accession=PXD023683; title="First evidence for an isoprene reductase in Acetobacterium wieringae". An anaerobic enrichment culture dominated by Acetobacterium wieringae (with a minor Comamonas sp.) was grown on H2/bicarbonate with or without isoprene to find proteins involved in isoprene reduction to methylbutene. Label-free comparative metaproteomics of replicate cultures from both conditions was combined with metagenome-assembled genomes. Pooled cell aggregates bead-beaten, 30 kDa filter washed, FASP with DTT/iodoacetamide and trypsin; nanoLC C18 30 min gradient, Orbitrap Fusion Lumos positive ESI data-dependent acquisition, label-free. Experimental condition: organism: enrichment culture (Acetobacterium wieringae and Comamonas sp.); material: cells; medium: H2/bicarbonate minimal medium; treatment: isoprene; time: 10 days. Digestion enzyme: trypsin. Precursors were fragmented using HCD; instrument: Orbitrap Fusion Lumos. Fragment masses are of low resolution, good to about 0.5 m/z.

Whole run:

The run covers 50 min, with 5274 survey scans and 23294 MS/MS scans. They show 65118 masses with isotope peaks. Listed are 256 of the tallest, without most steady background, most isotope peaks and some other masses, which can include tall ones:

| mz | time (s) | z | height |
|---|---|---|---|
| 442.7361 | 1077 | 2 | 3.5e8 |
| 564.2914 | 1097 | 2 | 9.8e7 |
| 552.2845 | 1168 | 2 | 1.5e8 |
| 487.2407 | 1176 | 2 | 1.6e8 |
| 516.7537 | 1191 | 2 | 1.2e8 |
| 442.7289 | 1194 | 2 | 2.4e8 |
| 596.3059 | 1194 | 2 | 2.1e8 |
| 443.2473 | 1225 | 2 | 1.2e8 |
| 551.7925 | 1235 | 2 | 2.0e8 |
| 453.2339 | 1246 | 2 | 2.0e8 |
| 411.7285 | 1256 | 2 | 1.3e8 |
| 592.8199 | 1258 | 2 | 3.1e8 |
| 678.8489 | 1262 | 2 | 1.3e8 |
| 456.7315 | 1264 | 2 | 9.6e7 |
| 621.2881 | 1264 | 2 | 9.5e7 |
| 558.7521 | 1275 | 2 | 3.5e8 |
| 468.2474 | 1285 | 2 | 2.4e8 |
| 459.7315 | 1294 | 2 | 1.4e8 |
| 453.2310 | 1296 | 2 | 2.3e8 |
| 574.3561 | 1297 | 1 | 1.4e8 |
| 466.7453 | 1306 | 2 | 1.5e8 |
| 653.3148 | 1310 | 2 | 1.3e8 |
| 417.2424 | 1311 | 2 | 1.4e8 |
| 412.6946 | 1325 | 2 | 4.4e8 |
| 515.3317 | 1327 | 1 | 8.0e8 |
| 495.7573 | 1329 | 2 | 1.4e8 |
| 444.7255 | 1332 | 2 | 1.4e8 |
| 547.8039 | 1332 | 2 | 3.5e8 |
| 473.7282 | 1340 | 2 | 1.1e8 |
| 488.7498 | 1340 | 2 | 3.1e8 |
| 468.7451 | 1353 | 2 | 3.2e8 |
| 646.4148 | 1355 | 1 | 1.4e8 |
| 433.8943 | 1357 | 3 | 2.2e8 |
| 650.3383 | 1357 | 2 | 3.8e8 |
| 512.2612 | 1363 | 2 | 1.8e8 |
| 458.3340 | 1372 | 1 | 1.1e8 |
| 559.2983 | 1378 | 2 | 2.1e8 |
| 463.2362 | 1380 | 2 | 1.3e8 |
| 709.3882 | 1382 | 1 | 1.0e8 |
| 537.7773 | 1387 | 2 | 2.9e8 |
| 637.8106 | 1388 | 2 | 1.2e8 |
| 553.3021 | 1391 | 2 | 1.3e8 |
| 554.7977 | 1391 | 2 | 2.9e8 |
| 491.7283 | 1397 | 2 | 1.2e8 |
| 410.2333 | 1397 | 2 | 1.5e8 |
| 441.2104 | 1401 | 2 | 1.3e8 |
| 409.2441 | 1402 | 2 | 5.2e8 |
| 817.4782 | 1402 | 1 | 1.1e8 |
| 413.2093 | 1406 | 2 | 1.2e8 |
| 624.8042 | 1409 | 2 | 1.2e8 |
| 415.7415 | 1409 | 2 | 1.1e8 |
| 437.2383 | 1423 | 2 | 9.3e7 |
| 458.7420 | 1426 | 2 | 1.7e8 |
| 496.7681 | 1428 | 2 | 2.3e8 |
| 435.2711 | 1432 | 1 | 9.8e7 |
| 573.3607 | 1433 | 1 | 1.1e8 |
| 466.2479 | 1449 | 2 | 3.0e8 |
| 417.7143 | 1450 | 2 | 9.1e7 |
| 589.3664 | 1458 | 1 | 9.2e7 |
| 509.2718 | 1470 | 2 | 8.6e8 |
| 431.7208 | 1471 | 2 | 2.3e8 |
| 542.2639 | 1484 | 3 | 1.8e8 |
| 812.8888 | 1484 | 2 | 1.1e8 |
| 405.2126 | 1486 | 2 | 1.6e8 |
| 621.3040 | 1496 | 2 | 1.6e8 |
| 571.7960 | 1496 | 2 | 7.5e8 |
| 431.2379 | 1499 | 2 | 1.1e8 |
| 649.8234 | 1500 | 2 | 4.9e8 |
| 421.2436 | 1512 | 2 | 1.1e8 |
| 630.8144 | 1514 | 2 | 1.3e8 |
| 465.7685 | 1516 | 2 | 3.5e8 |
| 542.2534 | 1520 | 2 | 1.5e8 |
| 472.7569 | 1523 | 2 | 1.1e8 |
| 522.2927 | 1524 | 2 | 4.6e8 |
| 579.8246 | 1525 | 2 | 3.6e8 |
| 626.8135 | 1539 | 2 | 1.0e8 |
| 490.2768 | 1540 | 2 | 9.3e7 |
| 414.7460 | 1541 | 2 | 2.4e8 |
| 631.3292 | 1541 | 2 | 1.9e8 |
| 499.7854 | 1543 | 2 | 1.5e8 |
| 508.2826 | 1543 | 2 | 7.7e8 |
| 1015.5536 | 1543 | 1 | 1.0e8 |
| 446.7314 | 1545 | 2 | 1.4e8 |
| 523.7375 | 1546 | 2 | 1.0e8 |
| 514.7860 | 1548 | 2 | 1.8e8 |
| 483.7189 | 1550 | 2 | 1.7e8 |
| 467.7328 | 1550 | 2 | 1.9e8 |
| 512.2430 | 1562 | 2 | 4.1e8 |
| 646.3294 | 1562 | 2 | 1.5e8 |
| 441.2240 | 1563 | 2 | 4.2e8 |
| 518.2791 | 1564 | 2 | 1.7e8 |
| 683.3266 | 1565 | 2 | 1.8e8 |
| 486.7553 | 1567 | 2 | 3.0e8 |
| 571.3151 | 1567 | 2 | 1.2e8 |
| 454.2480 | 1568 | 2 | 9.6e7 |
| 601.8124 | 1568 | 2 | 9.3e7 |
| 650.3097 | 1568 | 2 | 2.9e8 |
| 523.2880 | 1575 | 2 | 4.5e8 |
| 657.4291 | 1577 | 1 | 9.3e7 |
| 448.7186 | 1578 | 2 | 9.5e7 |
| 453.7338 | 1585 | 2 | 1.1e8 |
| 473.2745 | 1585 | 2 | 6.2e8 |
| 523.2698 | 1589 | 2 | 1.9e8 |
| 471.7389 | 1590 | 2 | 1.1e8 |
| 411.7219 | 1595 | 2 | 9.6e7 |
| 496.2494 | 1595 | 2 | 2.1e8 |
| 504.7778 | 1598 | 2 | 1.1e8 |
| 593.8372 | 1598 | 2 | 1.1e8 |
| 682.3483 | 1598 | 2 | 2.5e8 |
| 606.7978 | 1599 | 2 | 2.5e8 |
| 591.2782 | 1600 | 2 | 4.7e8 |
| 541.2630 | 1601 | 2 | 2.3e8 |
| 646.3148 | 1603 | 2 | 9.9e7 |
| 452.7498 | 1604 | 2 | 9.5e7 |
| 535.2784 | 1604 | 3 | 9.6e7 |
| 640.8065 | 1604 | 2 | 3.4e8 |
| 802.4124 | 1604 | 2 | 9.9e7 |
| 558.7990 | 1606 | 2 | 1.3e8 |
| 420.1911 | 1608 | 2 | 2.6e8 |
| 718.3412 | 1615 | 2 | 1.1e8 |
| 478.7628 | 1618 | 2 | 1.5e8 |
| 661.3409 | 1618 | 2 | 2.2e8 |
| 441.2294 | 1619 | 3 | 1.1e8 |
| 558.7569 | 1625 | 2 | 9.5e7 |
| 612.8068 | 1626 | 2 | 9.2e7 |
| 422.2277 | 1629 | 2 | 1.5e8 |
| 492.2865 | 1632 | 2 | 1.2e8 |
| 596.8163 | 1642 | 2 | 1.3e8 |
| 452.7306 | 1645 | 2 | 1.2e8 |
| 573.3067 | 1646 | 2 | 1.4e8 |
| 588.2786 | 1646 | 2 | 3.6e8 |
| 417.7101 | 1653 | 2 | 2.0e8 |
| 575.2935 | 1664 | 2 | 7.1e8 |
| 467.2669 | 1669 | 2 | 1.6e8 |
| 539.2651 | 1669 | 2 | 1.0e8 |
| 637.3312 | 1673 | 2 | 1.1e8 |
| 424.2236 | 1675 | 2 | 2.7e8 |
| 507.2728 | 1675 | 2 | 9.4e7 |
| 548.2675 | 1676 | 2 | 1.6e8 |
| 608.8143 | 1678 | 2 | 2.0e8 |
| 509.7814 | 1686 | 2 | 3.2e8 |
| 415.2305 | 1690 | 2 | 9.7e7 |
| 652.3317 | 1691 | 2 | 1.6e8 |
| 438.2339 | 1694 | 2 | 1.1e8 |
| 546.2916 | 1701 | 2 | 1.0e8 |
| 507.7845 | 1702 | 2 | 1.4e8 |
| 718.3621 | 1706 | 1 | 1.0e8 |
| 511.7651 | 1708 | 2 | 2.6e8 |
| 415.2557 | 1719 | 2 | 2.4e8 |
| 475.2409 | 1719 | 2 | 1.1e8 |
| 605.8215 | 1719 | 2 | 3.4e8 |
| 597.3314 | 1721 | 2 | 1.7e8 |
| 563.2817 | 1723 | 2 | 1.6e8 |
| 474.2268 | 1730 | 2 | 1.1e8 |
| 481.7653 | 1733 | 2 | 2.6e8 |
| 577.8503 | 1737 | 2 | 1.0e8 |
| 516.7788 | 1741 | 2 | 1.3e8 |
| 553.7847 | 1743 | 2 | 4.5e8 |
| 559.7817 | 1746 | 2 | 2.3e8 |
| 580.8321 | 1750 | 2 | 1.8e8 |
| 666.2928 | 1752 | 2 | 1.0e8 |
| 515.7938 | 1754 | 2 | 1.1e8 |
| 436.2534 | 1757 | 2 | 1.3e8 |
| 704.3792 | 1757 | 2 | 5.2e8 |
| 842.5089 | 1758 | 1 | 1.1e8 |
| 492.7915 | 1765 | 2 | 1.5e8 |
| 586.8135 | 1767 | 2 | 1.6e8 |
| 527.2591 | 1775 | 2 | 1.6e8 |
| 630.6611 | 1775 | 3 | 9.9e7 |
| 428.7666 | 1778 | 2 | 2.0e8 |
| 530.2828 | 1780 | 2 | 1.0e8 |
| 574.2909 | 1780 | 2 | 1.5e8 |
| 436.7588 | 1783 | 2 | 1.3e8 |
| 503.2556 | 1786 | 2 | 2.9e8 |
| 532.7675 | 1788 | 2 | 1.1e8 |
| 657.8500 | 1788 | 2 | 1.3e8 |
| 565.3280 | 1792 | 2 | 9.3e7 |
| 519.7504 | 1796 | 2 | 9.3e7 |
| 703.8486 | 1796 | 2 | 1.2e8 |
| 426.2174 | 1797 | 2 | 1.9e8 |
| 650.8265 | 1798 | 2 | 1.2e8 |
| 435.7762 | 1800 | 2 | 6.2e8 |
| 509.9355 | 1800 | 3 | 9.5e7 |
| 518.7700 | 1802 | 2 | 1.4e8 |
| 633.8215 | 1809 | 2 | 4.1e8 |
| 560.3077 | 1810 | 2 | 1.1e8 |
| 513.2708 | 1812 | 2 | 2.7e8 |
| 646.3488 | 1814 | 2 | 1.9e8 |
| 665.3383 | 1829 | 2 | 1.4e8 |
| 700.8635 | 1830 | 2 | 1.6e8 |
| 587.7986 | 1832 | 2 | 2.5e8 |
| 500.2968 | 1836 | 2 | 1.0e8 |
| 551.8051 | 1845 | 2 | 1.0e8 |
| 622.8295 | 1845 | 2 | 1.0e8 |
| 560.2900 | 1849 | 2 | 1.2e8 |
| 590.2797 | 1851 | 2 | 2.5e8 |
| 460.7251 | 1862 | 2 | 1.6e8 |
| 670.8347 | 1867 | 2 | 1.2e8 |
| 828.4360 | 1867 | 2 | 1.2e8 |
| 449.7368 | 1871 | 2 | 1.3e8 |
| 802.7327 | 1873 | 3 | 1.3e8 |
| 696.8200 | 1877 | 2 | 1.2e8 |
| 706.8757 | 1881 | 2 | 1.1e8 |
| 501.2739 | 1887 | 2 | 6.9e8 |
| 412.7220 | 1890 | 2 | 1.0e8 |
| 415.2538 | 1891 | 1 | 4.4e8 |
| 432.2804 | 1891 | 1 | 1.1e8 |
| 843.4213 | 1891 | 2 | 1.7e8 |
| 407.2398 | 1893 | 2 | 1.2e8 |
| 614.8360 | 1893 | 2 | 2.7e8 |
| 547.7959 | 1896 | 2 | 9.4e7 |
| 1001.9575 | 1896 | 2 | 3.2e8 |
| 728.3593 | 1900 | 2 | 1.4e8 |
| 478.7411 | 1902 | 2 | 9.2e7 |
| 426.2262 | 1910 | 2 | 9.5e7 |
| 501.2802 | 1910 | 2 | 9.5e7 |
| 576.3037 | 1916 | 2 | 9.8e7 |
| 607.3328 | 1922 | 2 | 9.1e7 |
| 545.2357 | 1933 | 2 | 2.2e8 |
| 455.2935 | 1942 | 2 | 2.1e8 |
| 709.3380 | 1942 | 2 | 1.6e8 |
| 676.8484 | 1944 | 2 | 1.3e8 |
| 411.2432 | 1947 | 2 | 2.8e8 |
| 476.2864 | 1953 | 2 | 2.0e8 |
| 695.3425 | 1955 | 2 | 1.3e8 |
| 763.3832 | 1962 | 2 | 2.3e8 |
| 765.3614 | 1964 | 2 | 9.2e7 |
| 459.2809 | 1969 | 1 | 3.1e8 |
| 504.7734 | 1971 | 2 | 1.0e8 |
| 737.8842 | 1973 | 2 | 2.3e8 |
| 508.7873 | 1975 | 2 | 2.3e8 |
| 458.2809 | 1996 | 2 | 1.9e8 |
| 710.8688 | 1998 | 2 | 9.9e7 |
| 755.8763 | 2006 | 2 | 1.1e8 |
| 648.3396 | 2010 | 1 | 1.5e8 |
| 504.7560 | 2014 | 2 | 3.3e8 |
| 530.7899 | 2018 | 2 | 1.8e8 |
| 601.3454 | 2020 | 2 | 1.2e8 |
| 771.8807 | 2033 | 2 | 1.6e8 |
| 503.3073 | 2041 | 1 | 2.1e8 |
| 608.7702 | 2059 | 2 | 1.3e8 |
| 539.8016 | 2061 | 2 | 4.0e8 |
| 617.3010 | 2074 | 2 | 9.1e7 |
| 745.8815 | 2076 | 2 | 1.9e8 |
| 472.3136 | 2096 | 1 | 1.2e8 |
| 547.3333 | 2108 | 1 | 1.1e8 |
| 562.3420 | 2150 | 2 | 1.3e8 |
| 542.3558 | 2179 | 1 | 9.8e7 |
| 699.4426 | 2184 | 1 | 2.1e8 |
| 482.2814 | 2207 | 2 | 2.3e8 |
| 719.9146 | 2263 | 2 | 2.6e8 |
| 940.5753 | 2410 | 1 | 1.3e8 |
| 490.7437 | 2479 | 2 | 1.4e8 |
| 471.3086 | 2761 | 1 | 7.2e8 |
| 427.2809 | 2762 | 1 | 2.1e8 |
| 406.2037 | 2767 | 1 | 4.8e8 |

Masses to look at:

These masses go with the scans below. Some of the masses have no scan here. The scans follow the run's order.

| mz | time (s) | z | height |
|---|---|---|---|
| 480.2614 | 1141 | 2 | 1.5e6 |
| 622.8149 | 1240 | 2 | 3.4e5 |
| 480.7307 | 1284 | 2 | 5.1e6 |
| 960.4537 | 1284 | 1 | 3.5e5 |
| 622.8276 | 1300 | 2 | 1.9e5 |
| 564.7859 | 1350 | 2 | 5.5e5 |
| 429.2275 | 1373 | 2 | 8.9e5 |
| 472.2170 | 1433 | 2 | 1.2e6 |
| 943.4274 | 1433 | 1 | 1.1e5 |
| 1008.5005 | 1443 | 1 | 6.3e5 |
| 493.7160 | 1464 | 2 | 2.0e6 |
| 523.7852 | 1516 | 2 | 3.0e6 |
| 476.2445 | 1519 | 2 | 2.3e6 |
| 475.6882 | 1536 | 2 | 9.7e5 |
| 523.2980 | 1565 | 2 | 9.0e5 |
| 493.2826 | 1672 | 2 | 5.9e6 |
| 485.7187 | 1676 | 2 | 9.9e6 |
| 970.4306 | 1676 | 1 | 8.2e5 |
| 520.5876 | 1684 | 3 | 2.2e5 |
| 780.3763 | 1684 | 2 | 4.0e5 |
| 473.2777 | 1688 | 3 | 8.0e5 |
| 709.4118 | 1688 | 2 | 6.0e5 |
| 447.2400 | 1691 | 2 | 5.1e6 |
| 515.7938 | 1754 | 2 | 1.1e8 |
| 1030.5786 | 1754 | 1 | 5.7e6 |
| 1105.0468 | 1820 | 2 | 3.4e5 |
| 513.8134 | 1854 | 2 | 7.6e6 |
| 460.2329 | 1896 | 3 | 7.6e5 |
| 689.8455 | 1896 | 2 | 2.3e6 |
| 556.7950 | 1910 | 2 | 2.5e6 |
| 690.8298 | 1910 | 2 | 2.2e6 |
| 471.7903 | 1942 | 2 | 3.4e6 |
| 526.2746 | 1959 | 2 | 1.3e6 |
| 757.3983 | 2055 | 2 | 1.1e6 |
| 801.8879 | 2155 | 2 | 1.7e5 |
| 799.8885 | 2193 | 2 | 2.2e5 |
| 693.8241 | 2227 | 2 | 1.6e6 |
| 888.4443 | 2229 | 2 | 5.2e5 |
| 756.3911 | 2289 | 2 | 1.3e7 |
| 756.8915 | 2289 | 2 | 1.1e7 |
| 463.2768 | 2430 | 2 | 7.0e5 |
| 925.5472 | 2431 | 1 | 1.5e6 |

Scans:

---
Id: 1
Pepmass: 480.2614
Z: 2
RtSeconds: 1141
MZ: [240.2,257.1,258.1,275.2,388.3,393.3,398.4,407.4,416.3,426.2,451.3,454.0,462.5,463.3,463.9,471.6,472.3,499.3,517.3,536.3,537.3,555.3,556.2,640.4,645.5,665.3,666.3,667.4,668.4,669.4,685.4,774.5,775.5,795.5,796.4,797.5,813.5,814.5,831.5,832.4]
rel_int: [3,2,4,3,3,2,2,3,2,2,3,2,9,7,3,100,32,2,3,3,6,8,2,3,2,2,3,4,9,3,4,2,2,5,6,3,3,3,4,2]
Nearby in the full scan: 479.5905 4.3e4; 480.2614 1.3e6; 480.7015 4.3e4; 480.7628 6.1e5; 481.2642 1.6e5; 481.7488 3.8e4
Candidate: QGEKEIQK, probability 99%
Explained peaks: 257.1 is y2-H2O; 258.1 is y2-NH3; 275.2 is y2; 388.3 is y3; 416.3 is y7(2+); 426.2 is b4-NH3; 471.6 is parent-H2O(2+); 499.3 is y4-H2O; 517.3 is y4; 555.3 is b5-NH3; 556.2 is b5-NH3 13C; 645.5 is y5; 667.4 is b6-H2O; 668.4 is b6-NH3; 669.4 is b6-NH3 13C; 685.4 is b6; 774.5 is y6; 795.5 is b7-H2O; 796.4 is b7-NH3; 797.5 is b7-NH3 13C; 831.5 is y7; 832.4 is y7 13C

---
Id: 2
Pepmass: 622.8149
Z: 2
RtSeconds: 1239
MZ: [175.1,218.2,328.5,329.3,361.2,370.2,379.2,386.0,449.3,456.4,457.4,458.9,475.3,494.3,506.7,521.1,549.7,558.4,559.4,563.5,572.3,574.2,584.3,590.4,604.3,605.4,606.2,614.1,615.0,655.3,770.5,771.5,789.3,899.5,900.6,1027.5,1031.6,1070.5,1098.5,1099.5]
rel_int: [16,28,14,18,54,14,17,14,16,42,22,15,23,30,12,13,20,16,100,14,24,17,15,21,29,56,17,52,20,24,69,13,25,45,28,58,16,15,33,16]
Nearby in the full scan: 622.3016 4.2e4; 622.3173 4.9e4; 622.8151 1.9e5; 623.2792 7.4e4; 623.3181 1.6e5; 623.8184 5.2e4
Candidate: RIADQADEQAK, probability 99%
Explained peaks: 218.2 is y2; 329.3 is y3-NH3; 456.4 is b4; 475.3 is y4; 572.3 is y5-H2O; 584.3 is b5; 590.4 is y5; 614.1 is parent-H2O(2+); 655.3 is b6; 770.5 is b7; 771.5 is b7 13C; 789.3 is y7; 899.5 is b8; 900.6 is b8 13C; 1027.5 is b9; 1070.5 is y10-H2O or a10; 1098.5 is b10; 1099.5 is b10 13C

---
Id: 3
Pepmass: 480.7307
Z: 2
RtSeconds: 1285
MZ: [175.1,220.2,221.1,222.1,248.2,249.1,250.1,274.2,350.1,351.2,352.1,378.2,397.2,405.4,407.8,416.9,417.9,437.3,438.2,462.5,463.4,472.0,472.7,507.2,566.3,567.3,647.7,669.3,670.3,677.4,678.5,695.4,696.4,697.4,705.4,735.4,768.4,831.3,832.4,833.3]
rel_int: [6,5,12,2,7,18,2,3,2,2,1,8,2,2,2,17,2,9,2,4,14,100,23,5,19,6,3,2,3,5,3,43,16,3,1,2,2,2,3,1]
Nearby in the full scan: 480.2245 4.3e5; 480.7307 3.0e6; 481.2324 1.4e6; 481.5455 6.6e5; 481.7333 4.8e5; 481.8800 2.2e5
Candidate: QHEEYVR, probability 99%
Explained peaks: 175.1 is y1; 248.2 is b2-H2O; 249.1 is b2-NH3; 274.2 is y2; 378.2 is b3-NH3; 407.8 is y6-H2O(2+); 416.9 is y6(2+); 437.3 is y3; 438.2 is y3 13C; 472.0 is parent-H2O(2+); 507.2 is b4-NH3; 566.3 is y4; 567.3 is y4 13C; 669.3 is b5-H2O; 670.3 is b5-NH3; 677.4 is y5-H2O; 678.5 is y5-H2O 13C; 695.4 is y5; 696.4 is y5 13C; 768.4 is b6-H2O; 832.4 is y6; 833.3 is y6 13C

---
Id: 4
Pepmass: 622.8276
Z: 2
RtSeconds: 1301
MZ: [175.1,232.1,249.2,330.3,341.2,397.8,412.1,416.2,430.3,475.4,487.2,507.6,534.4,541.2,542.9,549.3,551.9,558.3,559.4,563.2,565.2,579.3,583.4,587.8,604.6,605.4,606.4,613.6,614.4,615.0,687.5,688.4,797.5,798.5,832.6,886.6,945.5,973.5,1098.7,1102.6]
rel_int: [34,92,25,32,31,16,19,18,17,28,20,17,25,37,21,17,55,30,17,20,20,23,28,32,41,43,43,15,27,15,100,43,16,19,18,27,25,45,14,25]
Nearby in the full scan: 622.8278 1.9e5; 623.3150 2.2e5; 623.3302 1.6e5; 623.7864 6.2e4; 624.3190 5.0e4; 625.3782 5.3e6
Candidate: AAESAQPDKLSK, probability 99%
Explained peaks: 330.3 is y3-NH3; 341.2 is b4-H2O; 412.1 is b5-H2O; 430.3 is b5; 475.4 is y4; 487.2 is y9(2+); 542.9 is y10-H2O(2+); 551.9 is y10(2+); 558.3 is b6; 587.8 is y11(2+); 687.5 is y6; 688.4 is y6 13C; 797.5 is y7-H2O; 798.5 is y7-NH3; 886.6 is y8; 973.5 is y9; 1098.7 is b11; 1102.6 is y10

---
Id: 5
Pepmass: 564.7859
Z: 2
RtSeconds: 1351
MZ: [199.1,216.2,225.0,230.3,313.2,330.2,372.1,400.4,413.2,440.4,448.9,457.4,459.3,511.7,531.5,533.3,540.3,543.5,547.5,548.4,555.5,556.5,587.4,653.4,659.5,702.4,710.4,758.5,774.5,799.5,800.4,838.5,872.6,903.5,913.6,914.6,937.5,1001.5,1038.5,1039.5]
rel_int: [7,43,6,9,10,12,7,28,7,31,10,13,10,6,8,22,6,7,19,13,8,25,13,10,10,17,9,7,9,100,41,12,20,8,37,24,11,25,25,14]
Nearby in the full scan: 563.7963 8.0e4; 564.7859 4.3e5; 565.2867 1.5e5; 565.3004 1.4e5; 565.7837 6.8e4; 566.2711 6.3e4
Candidate: TNNPDQAQIK, probability 99%
Explained peaks: 199.1 is b2-NH3; 216.2 is b2; 313.2 is b3-NH3; 330.2 is b3; 400.4 is y7(2+); 457.4 is y8(2+); 459.3 is y4; 587.4 is y5; 653.4 is b6-NH3; 702.4 is y6; 799.5 is y7; 800.4 is y7 13C; 913.6 is y8; 914.6 is y8 13C

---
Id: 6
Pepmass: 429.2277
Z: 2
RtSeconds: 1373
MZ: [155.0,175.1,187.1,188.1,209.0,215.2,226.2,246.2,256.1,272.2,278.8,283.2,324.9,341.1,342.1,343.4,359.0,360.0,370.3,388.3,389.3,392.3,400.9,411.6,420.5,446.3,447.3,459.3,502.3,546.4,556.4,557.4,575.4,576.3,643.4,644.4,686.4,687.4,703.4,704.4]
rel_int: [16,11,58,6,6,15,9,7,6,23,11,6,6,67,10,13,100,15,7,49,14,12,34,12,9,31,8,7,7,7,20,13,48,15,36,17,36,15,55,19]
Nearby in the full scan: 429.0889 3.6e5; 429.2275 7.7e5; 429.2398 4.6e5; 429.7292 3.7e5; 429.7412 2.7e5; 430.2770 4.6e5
Candidate: GPQESIAR, probability 99%
Explained peaks: 155.0 is b2; 175.1 is y1; 246.2 is y2; 283.2 is b3; 400.9 is y7(2+); 420.5 is parent-H2O(2+); 446.3 is y4; 447.3 is y4 13C; 575.4 is y5; 576.3 is y5 13C; 686.4 is y6-NH3; 687.4 is y6-NH3 13C; 703.4 is y6; 704.4 is y6 13C

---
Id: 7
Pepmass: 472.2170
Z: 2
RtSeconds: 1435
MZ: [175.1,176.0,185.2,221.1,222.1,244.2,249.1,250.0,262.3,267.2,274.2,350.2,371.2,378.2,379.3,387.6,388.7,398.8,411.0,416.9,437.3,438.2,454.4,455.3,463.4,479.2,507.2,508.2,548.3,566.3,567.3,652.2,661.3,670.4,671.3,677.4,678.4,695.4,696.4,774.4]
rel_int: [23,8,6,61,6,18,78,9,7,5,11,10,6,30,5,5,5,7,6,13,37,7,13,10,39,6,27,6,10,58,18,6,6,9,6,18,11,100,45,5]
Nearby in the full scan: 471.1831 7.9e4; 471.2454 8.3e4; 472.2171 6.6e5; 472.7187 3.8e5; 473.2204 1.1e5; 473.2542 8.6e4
Relative to scan 3, this peptide measures about 17.03 Da lighter. Shared peaks include that scan's y1, y2, y3, y4, y5 and y6(2+).
Candidate: (-17.03)-QHEEYVR, probability 99%
Explained peaks: 175.1 is y1; 221.1 is a2; 249.1 is b2; 274.2 is y2; 350.2 is a3; 378.2 is b3; 379.3 is b3 13C; 416.9 is y6(2+); 437.3 is y3; 438.2 is y3 13C; 463.4 is parent-H2O(2+); 479.2 is a4; 507.2 is b4; 508.2 is b4 13C; 548.3 is y4-H2O; 566.3 is y4; 567.3 is y4 13C; 670.4 is b5; 677.4 is y5-H2O; 695.4 is y5; 696.4 is y5 13C

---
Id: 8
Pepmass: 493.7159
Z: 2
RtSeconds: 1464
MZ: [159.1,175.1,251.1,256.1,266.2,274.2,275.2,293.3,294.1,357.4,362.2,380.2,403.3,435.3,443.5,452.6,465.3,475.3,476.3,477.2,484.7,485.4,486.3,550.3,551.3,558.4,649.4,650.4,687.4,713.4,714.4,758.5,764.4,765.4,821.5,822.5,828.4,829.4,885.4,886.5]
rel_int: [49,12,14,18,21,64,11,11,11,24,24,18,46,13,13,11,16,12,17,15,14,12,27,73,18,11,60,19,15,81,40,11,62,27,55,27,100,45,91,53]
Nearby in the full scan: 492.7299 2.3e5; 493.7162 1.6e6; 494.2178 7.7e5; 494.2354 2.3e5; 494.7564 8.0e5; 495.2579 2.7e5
Candidate: TGDYM(+15.99)ERV, probability 99%
Explained peaks: 159.1 is b2; 256.1 is b3-H2O; 274.2 is b3 or y2; 357.4 is y5(2+); 403.3 is y3; 443.5 is y7(2+); 484.7 is parent-H2O(2+); 550.3 is y4; 551.3 is y4 13C; 713.4 is y5; 714.4 is y5 13C; 828.4 is y6; 829.4 is y6 13C; 885.4 is y7; 886.5 is y7 13C

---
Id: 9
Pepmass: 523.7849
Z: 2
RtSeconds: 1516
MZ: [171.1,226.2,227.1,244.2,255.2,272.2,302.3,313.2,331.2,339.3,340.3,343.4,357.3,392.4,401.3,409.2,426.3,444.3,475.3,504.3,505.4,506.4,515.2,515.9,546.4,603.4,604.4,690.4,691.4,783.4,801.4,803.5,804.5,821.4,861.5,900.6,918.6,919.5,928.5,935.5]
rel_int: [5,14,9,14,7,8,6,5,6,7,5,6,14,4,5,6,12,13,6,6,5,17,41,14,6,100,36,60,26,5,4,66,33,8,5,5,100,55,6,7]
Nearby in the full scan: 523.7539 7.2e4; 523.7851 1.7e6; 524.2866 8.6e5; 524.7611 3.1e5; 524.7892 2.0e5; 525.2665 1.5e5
Candidate: KDLSPYAPR, probability 99%
Explained peaks: 226.2 is b2-H2O; 244.2 is b2; 255.2 is y2-NH3; 272.2 is y2; 302.3 is y5(2+); 339.3 is b3-H2O; 343.4 is y3; 357.3 is b3; 426.3 is b4-H2O; 444.3 is b4; 506.4 is y4; 515.2 is parent-H2O(2+); 603.4 is y5; 604.4 is y5 13C; 690.4 is y6; 691.4 is y6 13C; 803.5 is y7; 804.5 is y7 13C; 900.6 is y8-H2O; 918.6 is y8; 919.5 is y8 13C

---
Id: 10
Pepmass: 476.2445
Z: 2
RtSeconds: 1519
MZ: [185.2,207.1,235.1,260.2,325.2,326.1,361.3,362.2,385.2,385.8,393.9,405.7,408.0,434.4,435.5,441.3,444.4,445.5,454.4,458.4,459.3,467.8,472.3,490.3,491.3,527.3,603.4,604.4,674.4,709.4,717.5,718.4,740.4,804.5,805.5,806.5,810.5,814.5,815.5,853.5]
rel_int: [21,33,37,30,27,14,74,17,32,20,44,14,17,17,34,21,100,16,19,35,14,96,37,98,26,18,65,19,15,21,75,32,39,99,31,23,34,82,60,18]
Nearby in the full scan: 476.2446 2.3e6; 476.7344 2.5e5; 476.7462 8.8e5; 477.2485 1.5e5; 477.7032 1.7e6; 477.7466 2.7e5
Candidate: M(+15.99)SNIETIK, probability 99%
Explained peaks: 207.1 is a2; 235.1 is b2; 260.2 is y2; 361.3 is y3; 362.2 is y3 13C; 490.3 is y4; 491.3 is y4 13C; 603.4 is y5; 604.4 is y5 13C; 674.4 is b6-H2O; 717.5 is y6; 718.4 is y6 13C; 804.5 is y7

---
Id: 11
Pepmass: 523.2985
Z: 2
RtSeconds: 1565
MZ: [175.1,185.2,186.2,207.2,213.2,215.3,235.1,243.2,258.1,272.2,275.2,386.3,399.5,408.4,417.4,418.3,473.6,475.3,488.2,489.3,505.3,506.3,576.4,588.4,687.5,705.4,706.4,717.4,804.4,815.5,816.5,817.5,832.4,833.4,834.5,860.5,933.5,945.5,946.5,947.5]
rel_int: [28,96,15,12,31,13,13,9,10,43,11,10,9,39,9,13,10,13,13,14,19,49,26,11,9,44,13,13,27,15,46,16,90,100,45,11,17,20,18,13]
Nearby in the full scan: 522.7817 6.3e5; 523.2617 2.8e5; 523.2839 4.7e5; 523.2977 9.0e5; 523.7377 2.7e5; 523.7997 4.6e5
Candidate: VLQETGGLTK, probability 98%
Explained peaks: 185.2 is a2; 213.2 is b2; 408.4 is y8-H2O(2+); 417.4 is y8(2+); 418.3 is y4; 475.3 is y5; 576.4 is y6; 705.4 is y7; 706.4 is y7 13C; 815.5 is y8-H2O; 816.5 is y8-NH3; 817.5 is y8-NH3 13C; 833.4 is y8; 834.5 is y8 13C; 946.5 is y9; 947.5 is y9 13C

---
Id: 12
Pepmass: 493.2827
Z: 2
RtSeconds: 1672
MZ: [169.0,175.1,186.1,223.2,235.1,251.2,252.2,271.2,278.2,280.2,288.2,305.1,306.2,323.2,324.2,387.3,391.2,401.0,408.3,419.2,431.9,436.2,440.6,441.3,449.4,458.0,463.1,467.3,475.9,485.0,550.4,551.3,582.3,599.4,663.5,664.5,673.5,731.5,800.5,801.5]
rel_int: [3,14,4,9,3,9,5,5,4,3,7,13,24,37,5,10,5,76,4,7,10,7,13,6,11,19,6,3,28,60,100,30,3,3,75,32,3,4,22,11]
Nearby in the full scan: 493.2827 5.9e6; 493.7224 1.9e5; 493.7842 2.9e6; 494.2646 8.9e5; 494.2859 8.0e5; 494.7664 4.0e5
Candidate: ANHIYVLR, probability 99%
Explained peaks: 169.0 is b2-NH3; 175.1 is y1; 186.1 is b2; 271.2 is y2-NH3; 288.2 is y2; 305.1 is b3-H2O; 306.2 is b3-NH3; 323.2 is b3; 387.3 is y3; 401.0 is y6(2+); 408.3 is a4; 419.2 is b4-NH3; 436.2 is b4; 458.0 is y7(2+); 550.4 is y4; 551.3 is y4 13C; 582.3 is b5-NH3; 599.4 is b5; 663.5 is y5; 664.5 is y5 13C; 800.5 is y6; 801.5 is y6 13C

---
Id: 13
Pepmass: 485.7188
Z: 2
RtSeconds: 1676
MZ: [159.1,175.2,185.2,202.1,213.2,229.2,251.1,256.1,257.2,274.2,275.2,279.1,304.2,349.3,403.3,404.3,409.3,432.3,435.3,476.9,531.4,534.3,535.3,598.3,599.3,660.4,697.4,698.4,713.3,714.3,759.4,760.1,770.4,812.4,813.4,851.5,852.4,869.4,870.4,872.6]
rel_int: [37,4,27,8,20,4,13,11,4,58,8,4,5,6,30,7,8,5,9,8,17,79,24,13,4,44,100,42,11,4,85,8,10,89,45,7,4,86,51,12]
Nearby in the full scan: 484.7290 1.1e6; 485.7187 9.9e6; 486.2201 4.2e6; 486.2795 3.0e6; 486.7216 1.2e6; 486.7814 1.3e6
Relative to scan 8, this peptide measures about 15.99 Da lighter. The peaks in common include that scan's b2 and y3. Shifted by that mass, divided by the ion's charge: scan 8's y4 to 534.3, y5 to 697.4, y5(2+) to 349.3, y6 to 812.4, y7 to 869.4.
Candidate: TGDYMERV, probability 99%
Explained peaks: 159.1 is b2; 256.1 is b3-H2O; 274.2 is b3 or y2; 349.3 is y5(2+); 403.3 is y3; 404.3 is y3 13C; 409.3 is a4; 435.3 is y7(2+); 476.9 is parent-H2O(2+); 534.3 is y4; 535.3 is y4 13C; 697.4 is y5; 698.4 is y5 13C; 812.4 is y6; 813.4 is y6 13C; 851.5 is y7-H2O; 869.4 is y7; 870.4 is y7 13C

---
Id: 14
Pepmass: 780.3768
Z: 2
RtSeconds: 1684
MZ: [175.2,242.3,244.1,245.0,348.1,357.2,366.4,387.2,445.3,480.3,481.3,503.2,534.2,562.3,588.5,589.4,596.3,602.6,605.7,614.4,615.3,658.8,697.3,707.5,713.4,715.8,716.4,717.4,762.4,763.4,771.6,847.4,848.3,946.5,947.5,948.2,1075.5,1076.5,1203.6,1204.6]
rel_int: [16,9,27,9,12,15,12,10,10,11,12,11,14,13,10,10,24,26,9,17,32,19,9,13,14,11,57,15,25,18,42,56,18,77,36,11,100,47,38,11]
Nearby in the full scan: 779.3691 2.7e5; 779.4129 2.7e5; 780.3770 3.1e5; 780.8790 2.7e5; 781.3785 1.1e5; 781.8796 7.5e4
Candidate: ENLKEVMTGGNPDR, probability 99%
Explained peaks: 175.2 is y1; 244.1 is b2; 357.2 is b3; 387.2 is y3; 596.3 is b5-H2O; 602.6 is y11(2+); 614.4 is b5; 615.3 is y6; 658.8 is y12(2+); 713.4 is b6; 716.4 is y7; 717.4 is y7 13C; 771.6 is parent-H2O(2+); 847.4 is y8; 848.3 is y8 13C; 946.5 is y9; 947.5 is y9 13C; 1075.5 is y10; 1076.5 is y10 13C; 1203.6 is y11; 1204.6 is y11 13C

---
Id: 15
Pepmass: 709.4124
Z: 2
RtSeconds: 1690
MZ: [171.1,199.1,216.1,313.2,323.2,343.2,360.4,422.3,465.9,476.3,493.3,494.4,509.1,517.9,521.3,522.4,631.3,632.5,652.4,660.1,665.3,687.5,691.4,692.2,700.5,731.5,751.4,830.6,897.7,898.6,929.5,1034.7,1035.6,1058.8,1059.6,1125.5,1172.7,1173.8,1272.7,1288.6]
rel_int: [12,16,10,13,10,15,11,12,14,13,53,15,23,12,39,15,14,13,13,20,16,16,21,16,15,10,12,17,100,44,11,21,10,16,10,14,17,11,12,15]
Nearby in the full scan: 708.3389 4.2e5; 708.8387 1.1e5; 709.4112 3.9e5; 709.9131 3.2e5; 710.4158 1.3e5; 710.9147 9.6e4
Candidate: VVNAHPIVVENVK, probability 99%
Explained peaks: 171.1 is a2; 199.1 is b2; 313.2 is b3; 343.2 is y3-NH3; 360.4 is y3; 493.3 is a5; 509.1 is y9-H2O(2+); 517.9 is y9(2+); 521.3 is b5; 522.4 is b5 13C; 660.1 is y12(2+); 687.5 is y6; 700.5 is parent-H2O(2+); 731.5 is b7; 830.6 is b8; 897.7 is y8; 898.6 is y8 13C; 929.5 is b9; 1034.7 is y9; 1035.6 is y9 13C; 1058.8 is b10; 1059.6 is b10 13C; 1172.7 is b11; 1173.8 is b11 13C

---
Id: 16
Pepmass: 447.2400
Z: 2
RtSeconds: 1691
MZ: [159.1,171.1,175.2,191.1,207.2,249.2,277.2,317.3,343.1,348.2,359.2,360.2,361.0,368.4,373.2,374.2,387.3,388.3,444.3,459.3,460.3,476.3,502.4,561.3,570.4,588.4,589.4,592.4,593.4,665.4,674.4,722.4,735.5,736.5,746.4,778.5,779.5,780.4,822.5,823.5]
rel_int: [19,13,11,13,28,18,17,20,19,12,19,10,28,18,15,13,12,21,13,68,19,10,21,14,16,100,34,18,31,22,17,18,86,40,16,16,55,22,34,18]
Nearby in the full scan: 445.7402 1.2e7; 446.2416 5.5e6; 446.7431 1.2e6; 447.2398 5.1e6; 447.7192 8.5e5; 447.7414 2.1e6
Candidate: ASFEAAGIK, probability 99%
Explained peaks: 159.1 is b2; 317.3 is y3; 368.4 is y7(2+); 388.3 is y4; 459.3 is y5; 460.3 is y5 13C; 570.4 is y6-H2O; 588.4 is y6; 589.4 is y6 13C; 735.5 is y7; 736.5 is y7 13C; 822.5 is y8; 823.5 is y8 13C

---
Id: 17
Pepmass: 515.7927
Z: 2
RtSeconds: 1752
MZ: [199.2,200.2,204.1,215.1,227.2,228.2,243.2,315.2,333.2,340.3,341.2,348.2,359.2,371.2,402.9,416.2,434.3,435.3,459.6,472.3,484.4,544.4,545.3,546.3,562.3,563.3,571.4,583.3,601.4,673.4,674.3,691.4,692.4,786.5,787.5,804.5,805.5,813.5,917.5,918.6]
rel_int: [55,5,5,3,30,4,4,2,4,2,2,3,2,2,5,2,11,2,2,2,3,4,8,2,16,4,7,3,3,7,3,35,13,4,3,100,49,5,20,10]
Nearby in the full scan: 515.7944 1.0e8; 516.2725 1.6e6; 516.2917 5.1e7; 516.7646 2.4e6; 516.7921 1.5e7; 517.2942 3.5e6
Candidate: LLLEQTEGK, probability 99%
Explained peaks: 199.2 is a2; 204.1 is y2; 227.2 is b2; 315.2 is y3-H2O; 333.2 is y3; 340.3 is b3; 402.9 is y7(2+); 416.2 is y4-H2O; 434.3 is y4; 435.3 is y4 13C; 544.4 is y5-H2O; 545.3 is y5-NH3; 546.3 is y5-NH3 13C; 562.3 is y5; 563.3 is y5 13C; 673.4 is y6-H2O; 691.4 is y6; 692.4 is y6 13C; 786.5 is y7-H2O; 804.5 is y7; 805.5 is y7 13C; 917.5 is y8; 918.6 is y8 13C

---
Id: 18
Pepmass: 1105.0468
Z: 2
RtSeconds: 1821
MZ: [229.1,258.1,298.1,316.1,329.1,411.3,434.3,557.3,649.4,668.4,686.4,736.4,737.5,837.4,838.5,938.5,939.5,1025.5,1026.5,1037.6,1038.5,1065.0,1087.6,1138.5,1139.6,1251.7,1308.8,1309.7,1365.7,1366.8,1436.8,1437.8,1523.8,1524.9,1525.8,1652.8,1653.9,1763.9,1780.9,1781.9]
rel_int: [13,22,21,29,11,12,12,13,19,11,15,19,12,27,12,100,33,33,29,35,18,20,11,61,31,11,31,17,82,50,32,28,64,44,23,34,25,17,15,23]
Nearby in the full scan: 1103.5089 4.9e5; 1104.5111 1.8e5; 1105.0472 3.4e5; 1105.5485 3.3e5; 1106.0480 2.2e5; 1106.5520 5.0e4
Candidate: VESIQESAGGLTVTTSSQTGEK, probability 99%
Explained peaks: 229.1 is b2; 298.1 is b3-H2O; 316.1 is b3; 411.3 is b4-H2O; 434.3 is y4; 557.3 is b5; 649.4 is y6; 668.4 is b6-H2O; 686.4 is b6; 736.4 is y7; 837.4 is y8; 838.5 is y8 13C; 938.5 is y9; 939.5 is y9 13C; 1037.6 is y10; 1038.5 is y10 13C; 1138.5 is y11; 1139.6 is y11 13C; 1251.7 is y12; 1308.8 is y13; 1309.7 is y13 13C; 1365.7 is y14; 1366.8 is y14 13C; 1436.8 is y15; 1437.8 is y15 13C; 1523.8 is y16; 1524.9 is y16 13C; 1652.8 is y17; 1653.9 is y17 13C; 1763.9 is y18-NH3; 1780.9 is y18

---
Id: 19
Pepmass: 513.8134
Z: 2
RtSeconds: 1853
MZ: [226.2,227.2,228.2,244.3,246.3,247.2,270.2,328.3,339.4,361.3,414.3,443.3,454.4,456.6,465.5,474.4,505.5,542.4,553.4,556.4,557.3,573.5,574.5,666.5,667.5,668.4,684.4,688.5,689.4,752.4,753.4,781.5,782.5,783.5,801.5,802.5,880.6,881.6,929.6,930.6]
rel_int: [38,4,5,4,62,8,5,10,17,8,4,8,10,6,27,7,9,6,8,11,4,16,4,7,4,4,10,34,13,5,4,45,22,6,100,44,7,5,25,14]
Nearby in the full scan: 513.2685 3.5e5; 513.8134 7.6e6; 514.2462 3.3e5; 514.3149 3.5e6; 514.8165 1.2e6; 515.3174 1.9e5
Candidate: PKIDVLDVK, probability 99%
Explained peaks: 226.2 is b2; 228.2 is y2-H2O; 246.3 is y2; 339.4 is b3; 361.3 is y3; 454.4 is b4; 465.5 is y8(2+); 474.4 is y4; 553.4 is b5; 556.4 is y5-NH3; 557.3 is y5-NH3 13C; 573.5 is y5; 574.5 is y5 13C; 666.5 is b6; 688.5 is y6; 689.4 is y6 13C; 781.5 is b7; 782.5 is b7 13C; 801.5 is y7; 802.5 is y7 13C; 880.6 is b8; 881.6 is b8 13C; 929.6 is y8; 930.6 is y8 13C

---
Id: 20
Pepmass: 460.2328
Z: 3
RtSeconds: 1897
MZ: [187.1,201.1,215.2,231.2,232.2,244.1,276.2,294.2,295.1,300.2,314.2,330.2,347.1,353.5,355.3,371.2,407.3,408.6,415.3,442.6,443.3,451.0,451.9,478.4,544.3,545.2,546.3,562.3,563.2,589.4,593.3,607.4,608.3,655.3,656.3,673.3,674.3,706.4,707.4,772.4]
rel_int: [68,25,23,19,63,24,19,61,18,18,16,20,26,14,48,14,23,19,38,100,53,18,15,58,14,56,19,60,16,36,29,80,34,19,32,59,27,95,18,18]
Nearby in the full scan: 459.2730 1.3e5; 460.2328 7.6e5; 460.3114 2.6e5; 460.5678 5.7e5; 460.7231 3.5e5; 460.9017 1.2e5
Candidate: KDEGDQVEAIFK, probability 99%
Explained peaks: 187.1 is b3(2+); 244.1 is b2; 276.2 is y2-H2O; 294.2 is y2; 407.3 is y3; 478.4 is y4; 545.2 is b5; 546.3 is b5 13C; 607.4 is y5; 608.3 is y5 13C; 655.3 is b6-H2O; 673.3 is b6; 674.3 is b6 13C; 706.4 is y6; 707.4 is y6 13C; 772.4 is b7

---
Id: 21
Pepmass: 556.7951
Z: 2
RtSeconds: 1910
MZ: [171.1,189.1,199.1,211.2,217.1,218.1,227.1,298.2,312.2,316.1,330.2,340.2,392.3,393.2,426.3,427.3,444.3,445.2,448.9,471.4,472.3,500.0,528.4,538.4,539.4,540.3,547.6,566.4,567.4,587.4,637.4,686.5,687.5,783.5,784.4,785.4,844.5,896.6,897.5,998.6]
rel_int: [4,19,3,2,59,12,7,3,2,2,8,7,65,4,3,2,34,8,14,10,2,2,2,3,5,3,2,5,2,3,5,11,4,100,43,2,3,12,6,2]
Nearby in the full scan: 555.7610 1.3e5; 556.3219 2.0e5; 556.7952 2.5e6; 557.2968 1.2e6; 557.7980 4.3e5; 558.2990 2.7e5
Candidate: SELPELPEAK, probability 99%
Explained peaks: 189.1 is a2; 199.1 is b2-H2O; 217.1 is b2; 312.2 is b3-H2O; 392.3 is y7(2+); 426.3 is y4-H2O; 444.3 is y4; 445.2 is y4 13C; 448.9 is y8(2+); 538.4 is b5-H2O; 539.4 is y5-H2O; 686.5 is y6; 687.5 is y6 13C; 783.5 is y7; 784.4 is y7 13C; 896.6 is y8; 897.5 is y8 13C

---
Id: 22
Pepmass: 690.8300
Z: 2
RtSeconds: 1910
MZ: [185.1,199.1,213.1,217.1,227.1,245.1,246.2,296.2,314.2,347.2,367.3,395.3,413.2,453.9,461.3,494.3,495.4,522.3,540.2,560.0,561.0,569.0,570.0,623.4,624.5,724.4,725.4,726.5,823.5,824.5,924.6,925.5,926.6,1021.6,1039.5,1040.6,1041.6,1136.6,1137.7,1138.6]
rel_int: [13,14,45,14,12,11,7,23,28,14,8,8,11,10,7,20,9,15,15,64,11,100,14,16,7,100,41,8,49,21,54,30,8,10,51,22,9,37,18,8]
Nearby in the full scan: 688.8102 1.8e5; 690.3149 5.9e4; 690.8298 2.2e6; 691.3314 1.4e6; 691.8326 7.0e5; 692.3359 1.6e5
Candidate: EDPDTVTEFTVK, probability 99%
Explained peaks: 217.1 is a2; 227.1 is b2-H2O; 245.1 is b2; 246.2 is y2; 314.2 is a3; 347.2 is y3; 453.9 is y8-H2O(2+); 494.3 is y4; 495.4 is y4 13C; 540.2 is b5-H2O; 560.0 is y10-H2O(2+); 569.0 is y10(2+); 623.4 is y5; 624.5 is y5 13C; 724.4 is y6; 725.4 is y6 13C; 823.5 is y7; 824.5 is y7 13C; 924.6 is y8; 925.5 is y8 13C; 1021.6 is y9-H2O; 1039.5 is y9; 1040.6 is y9 13C; 1136.6 is y10; 1137.7 is y10 13C

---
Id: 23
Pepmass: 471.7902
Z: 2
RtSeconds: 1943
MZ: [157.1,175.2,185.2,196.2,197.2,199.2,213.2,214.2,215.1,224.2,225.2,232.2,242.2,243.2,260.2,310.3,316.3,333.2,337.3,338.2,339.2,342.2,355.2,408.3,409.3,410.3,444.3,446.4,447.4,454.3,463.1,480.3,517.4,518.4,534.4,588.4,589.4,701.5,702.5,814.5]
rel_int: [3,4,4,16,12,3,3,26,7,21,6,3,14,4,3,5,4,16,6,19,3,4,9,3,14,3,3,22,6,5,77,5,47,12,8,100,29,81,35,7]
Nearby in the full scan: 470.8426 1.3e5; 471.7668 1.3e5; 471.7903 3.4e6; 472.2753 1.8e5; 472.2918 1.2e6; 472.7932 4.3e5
Candidate: QLIAAITGR, probability 99%
Explained peaks: 157.1 is y1-H2O; 175.2 is y1; 214.2 is a2 or y2-H2O; 224.2 is b2-H2O; 232.2 is y2; 242.2 is b2; 316.3 is y3-NH3; 333.2 is y3; 337.3 is b3-H2O; 338.2 is b3-NH3; 355.2 is b3; 408.3 is b4-H2O; 409.3 is b4-NH3; 410.3 is b4-NH3 13C; 446.4 is y4; 447.4 is y4 13C; 463.1 is parent-H2O(2+); 480.3 is b5-NH3; 517.4 is y5; 518.4 is y5 13C; 588.4 is y6; 589.4 is y6 13C; 701.5 is y7; 702.5 is y7 13C; 814.5 is y8

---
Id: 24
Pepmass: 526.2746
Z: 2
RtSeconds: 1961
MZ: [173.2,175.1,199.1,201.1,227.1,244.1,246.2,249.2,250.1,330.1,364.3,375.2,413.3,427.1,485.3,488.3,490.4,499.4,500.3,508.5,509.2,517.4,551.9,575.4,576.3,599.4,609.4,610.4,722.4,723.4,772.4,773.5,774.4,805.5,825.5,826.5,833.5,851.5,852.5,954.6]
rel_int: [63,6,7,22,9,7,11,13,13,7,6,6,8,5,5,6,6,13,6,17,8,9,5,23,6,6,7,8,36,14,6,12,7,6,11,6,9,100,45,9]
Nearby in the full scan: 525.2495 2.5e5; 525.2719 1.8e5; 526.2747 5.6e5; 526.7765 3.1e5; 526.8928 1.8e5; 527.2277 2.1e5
Candidate: TVEFSLEAR, probability 99%
Explained peaks: 173.2 is a2; 175.1 is y1; 201.1 is b2; 246.2 is y2; 330.1 is b3; 375.2 is y3; 488.3 is y4; 517.4 is parent-H2O(2+); 575.4 is y5; 576.3 is y5 13C; 722.4 is y6; 723.4 is y6 13C; 833.5 is y7-H2O; 851.5 is y7; 852.5 is y7 13C

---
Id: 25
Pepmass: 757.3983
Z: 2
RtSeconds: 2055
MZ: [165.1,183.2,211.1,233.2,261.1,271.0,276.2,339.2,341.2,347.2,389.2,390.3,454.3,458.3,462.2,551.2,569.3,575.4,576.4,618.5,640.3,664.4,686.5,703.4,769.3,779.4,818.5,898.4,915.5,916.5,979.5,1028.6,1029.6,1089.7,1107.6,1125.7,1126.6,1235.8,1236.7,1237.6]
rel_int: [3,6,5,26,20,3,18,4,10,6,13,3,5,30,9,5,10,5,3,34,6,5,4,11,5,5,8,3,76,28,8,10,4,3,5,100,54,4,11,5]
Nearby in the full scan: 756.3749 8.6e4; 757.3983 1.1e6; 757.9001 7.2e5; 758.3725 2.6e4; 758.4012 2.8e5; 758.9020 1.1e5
Candidate: IFQPLPDQIDAEK, probability 99%
Explained peaks: 233.2 is a2; 261.1 is b2; 276.2 is y2; 347.2 is y3; 389.2 is b3; 390.3 is b3 13C; 458.3 is y8(2+) or a4; 462.2 is y4; 575.4 is y5; 618.5 is y11-H2O(2+); 686.5 is y6-NH3; 703.4 is y6; 818.5 is y7; 898.4 is y8-NH3; 915.5 is y8; 916.5 is y8 13C; 1028.6 is y9; 1029.6 is y9 13C; 1107.6 is y10-H2O; 1125.7 is y10; 1126.6 is y10 13C; 1236.7 is y11-NH3; 1237.6 is y11-NH3 13C

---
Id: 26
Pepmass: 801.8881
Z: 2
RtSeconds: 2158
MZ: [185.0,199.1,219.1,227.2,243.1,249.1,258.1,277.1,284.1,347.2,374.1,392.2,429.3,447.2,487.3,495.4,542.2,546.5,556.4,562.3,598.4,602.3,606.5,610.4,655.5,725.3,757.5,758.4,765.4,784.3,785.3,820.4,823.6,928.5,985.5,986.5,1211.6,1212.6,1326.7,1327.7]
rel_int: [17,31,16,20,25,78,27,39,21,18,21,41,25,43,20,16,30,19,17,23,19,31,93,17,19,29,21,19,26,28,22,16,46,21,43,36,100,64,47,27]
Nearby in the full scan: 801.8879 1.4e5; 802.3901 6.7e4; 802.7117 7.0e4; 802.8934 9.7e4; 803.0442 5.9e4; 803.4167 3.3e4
Candidate: YLDPEGYYDLVQK, probability 99%
Explained peaks: 249.1 is a2; 258.1 is y2-NH3; 277.1 is b2; 374.1 is b3-H2O or y3; 392.2 is b3; 487.3 is y4; 602.3 is y5; 606.5 is y10(2+); 765.4 is y6; 820.4 is b7-H2O; 928.5 is y7; 985.5 is y8; 1211.6 is y10; 1212.6 is y10 13C; 1326.7 is y11; 1327.7 is y11 13C

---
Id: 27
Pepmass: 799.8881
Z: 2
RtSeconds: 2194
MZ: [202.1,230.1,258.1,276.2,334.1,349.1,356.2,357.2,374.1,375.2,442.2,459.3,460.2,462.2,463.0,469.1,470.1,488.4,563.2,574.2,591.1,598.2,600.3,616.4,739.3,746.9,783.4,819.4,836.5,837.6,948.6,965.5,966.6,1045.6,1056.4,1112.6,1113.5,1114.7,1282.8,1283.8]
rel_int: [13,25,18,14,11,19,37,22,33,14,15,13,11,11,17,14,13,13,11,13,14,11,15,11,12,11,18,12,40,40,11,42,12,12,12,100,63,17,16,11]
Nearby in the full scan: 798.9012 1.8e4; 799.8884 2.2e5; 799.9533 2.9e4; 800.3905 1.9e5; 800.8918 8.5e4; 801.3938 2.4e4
Candidate: DNSGIFEGYQLVEK, probability 99%
Explained peaks: 202.1 is a2; 230.1 is b2; 258.1 is y2-H2O; 276.2 is y2; 356.2 is b4-H2O; 374.1 is b4; 459.3 is a5; 469.1 is b5-H2O; 488.4 is y4; 616.4 is y5; 819.4 is y7-NH3; 836.5 is y7; 965.5 is y8; 966.6 is y8 13C; 1112.6 is y9; 1113.5 is y9 13C; 1282.8 is y11; 1283.8 is y11 13C

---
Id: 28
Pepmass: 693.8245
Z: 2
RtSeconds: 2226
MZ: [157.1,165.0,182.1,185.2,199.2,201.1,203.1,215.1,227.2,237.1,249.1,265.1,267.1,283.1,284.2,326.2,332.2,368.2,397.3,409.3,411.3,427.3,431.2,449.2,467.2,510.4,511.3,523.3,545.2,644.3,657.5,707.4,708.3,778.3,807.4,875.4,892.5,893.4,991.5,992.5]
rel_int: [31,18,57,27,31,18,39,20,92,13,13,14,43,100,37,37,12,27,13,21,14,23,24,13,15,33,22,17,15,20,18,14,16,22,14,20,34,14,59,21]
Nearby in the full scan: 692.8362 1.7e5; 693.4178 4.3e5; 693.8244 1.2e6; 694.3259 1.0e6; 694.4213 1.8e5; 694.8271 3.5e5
Candidate: ALYDEDANVLTY, probability 99%
Explained peaks: 157.1 is a2; 165.0 is y1-NH3; 182.1 is y1; 185.2 is b2; 265.1 is y2-H2O; 283.1 is y2; 707.4 is b6; 778.3 is b7; 875.4 is b8-NH3; 892.5 is b8; 893.4 is b8 13C; 991.5 is b9; 992.5 is b9 13C

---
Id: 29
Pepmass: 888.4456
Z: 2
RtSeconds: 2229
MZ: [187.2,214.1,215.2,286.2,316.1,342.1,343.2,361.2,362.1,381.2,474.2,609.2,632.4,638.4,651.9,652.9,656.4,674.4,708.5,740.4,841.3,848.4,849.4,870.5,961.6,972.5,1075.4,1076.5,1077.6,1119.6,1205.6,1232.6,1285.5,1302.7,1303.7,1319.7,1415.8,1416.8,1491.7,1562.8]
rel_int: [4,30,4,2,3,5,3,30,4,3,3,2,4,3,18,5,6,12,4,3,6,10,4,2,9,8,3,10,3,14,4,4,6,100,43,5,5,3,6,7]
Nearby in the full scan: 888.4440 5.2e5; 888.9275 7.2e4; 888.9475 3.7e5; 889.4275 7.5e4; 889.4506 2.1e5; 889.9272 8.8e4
Candidate: VNFLPEDISETELNR, probability 99%
Explained peaks: 214.1 is b2; 361.2 is b3; 362.1 is b3 13C; 474.2 is b4; 632.4 is y5; 651.9 is y11(2+); 708.5 is y12(2+); 848.4 is y7; 849.4 is y7 13C; 961.6 is y8; 1076.5 is y9; 1077.6 is y9 13C; 1205.6 is y10; 1302.7 is y11; 1303.7 is y11 13C; 1415.8 is y12; 1416.8 is y12 13C; 1562.8 is y13

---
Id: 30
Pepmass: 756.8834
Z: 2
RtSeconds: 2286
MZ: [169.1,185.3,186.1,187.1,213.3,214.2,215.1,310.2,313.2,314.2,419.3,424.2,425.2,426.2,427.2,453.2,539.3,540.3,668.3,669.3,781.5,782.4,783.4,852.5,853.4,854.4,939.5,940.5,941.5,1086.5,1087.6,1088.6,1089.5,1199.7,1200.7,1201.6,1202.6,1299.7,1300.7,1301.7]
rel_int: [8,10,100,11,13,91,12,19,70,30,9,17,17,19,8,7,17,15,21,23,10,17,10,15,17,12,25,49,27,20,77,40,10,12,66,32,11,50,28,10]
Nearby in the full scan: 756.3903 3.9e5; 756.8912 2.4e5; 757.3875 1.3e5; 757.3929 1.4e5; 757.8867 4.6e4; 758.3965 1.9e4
Candidate: NVVLFSAIEDN(+0.98)YK, probability 85%
Explained peaks: 186.1 is a2; 214.2 is b2; 310.2 is y2; 313.2 is b3; 425.2 is y3; 426.2 is b4; 540.3 is y4; 669.3 is y5; 782.4 is y6; 783.4 is y6 13C; 853.4 is y7; 940.5 is y8; 941.5 is y8 13C; 1087.6 is y9; 1200.7 is y10; 1201.6 is y10 13C; 1299.7 is y11; 1300.7 is y11 13C

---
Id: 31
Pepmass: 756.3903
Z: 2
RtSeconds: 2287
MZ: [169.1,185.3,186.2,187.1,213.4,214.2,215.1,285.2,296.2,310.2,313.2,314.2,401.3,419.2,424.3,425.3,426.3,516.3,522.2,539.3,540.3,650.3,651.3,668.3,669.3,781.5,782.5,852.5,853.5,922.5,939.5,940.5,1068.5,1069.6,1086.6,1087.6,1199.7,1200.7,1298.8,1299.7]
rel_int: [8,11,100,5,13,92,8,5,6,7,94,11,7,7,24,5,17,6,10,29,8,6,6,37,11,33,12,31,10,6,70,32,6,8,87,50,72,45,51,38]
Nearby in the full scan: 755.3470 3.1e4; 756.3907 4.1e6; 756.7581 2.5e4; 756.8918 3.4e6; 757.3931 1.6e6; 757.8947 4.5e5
Against scan 30, this peptide measures about 0.99 Da lighter. Recurring here: scan 30's b2, b3, b4 and y2.
Candidate: NVVLFSAIEDNYK, probability 99%
Explained peaks: 186.2 is a2; 214.2 is b2; 285.2 is a3; 296.2 is b3-NH3; 310.2 is y2; 313.2 is b3; 424.3 is y3; 425.3 is y3 13C; 426.3 is b4; 522.2 is y4-NH3; 539.3 is y4; 540.3 is y4 13C; 650.3 is y5-H2O; 651.3 is y5-NH3; 668.3 is y5; 669.3 is y5 13C; 781.5 is y6; 782.5 is y6 13C; 852.5 is y7; 853.5 is y7 13C; 922.5 is y8-NH3; 939.5 is y8; 940.5 is y8 13C; 1068.5 is y9-H2O; 1069.6 is y9-NH3; 1086.6 is y9; 1087.6 is y9 13C; 1199.7 is y10; 1200.7 is y10 13C; 1298.8 is y11; 1299.7 is y11 13C

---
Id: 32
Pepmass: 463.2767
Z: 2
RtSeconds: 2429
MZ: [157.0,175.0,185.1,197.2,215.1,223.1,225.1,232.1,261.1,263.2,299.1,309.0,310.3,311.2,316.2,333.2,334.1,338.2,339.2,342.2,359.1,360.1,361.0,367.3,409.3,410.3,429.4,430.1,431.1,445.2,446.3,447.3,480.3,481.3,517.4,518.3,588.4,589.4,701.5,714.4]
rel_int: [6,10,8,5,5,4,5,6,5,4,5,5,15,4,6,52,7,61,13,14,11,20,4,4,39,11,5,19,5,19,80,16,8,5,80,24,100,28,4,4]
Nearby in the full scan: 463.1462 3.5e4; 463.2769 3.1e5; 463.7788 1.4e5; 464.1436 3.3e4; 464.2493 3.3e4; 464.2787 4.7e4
Against scan 23, the neutral mass is about 17.03 Da lighter. Recurring here: scan 23's y1, y2, y3, y4, y5, y6 and y7. Moved by the same mass: scan 23's b2 to 225.1, b3 to 338.2.
Candidate: (-17.03)-QLIAAITGR, probability 99%
Explained peaks: 175.0 is y1; 197.2 is a2; 215.1 is y2-NH3; 225.1 is b2; 232.1 is y2; 310.3 is a3; 316.2 is y3-NH3; 333.2 is y3; 338.2 is b3; 409.3 is b4; 410.3 is b4 13C; 429.4 is y4-NH3; 446.3 is y4; 447.3 is y4 13C; 480.3 is b5; 517.4 is y5; 518.3 is y5 13C; 588.4 is y6; 589.4 is y6 13C; 701.5 is y7

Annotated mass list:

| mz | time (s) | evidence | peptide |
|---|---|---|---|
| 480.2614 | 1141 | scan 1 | QGEKEIQK |
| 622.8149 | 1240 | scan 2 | RIADQADEQAK |
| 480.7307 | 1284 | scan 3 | QHEEYVR |
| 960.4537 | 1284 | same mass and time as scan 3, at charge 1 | QHEEYVR |
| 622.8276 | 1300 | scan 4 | AAESAQPDKLSK |
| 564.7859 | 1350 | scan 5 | TNNPDQAQIK |
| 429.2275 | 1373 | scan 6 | GPQESIAR |
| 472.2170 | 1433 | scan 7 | (-17.03)-QHEEYVR |
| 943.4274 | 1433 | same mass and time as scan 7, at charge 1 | (-17.03)-QHEEYVR |
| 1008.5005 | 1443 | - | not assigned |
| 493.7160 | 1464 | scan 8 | TGDYM(+15.99)ERV |
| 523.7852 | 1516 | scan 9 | KDLSPYAPR |
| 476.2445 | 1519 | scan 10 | M(+15.99)SNIETIK |
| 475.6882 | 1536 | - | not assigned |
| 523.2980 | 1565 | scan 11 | VLQETGGLTK |
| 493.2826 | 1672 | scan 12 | ANHIYVLR |
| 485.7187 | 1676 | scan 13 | TGDYMERV |
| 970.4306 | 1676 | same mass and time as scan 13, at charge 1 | TGDYMERV |
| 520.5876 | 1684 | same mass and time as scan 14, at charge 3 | ENLKEVMTGGNPDR |
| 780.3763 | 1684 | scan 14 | ENLKEVMTGGNPDR |
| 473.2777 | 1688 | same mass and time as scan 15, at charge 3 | VVNAHPIVVENVK |
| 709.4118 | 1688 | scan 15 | VVNAHPIVVENVK |
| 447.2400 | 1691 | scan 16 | ASFEAAGIK |
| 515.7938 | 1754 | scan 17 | LLLEQTEGK |
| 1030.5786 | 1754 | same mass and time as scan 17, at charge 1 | LLLEQTEGK |
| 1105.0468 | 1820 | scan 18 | VESIQESAGGLTVTTSSQTGEK |
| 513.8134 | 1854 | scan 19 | PKIDVLDVK |
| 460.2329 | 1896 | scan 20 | KDEGDQVEAIFK |
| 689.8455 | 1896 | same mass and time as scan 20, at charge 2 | KDEGDQVEAIFK |
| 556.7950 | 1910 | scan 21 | SELPELPEAK |
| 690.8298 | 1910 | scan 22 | EDPDTVTEFTVK |
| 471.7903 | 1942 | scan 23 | QLIAAITGR |
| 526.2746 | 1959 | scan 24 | TVEFSLEAR |
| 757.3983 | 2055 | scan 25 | IFQPLPDQIDAEK |
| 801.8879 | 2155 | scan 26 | YLDPEGYYDLVQK |
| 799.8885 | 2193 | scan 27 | DNSGIFEGYQLVEK |
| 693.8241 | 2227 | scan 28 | ALYDEDANVLTY |
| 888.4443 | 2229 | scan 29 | VNFLPEDISETELNR |
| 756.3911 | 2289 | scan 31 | NVVLFSAIEDNYK |
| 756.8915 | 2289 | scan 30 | NVVLFSAIEDN(+0.98)YK |
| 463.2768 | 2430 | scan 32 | (-17.03)-QLIAAITGR |
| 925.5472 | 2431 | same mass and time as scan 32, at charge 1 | (-17.03)-QLIAAITGR |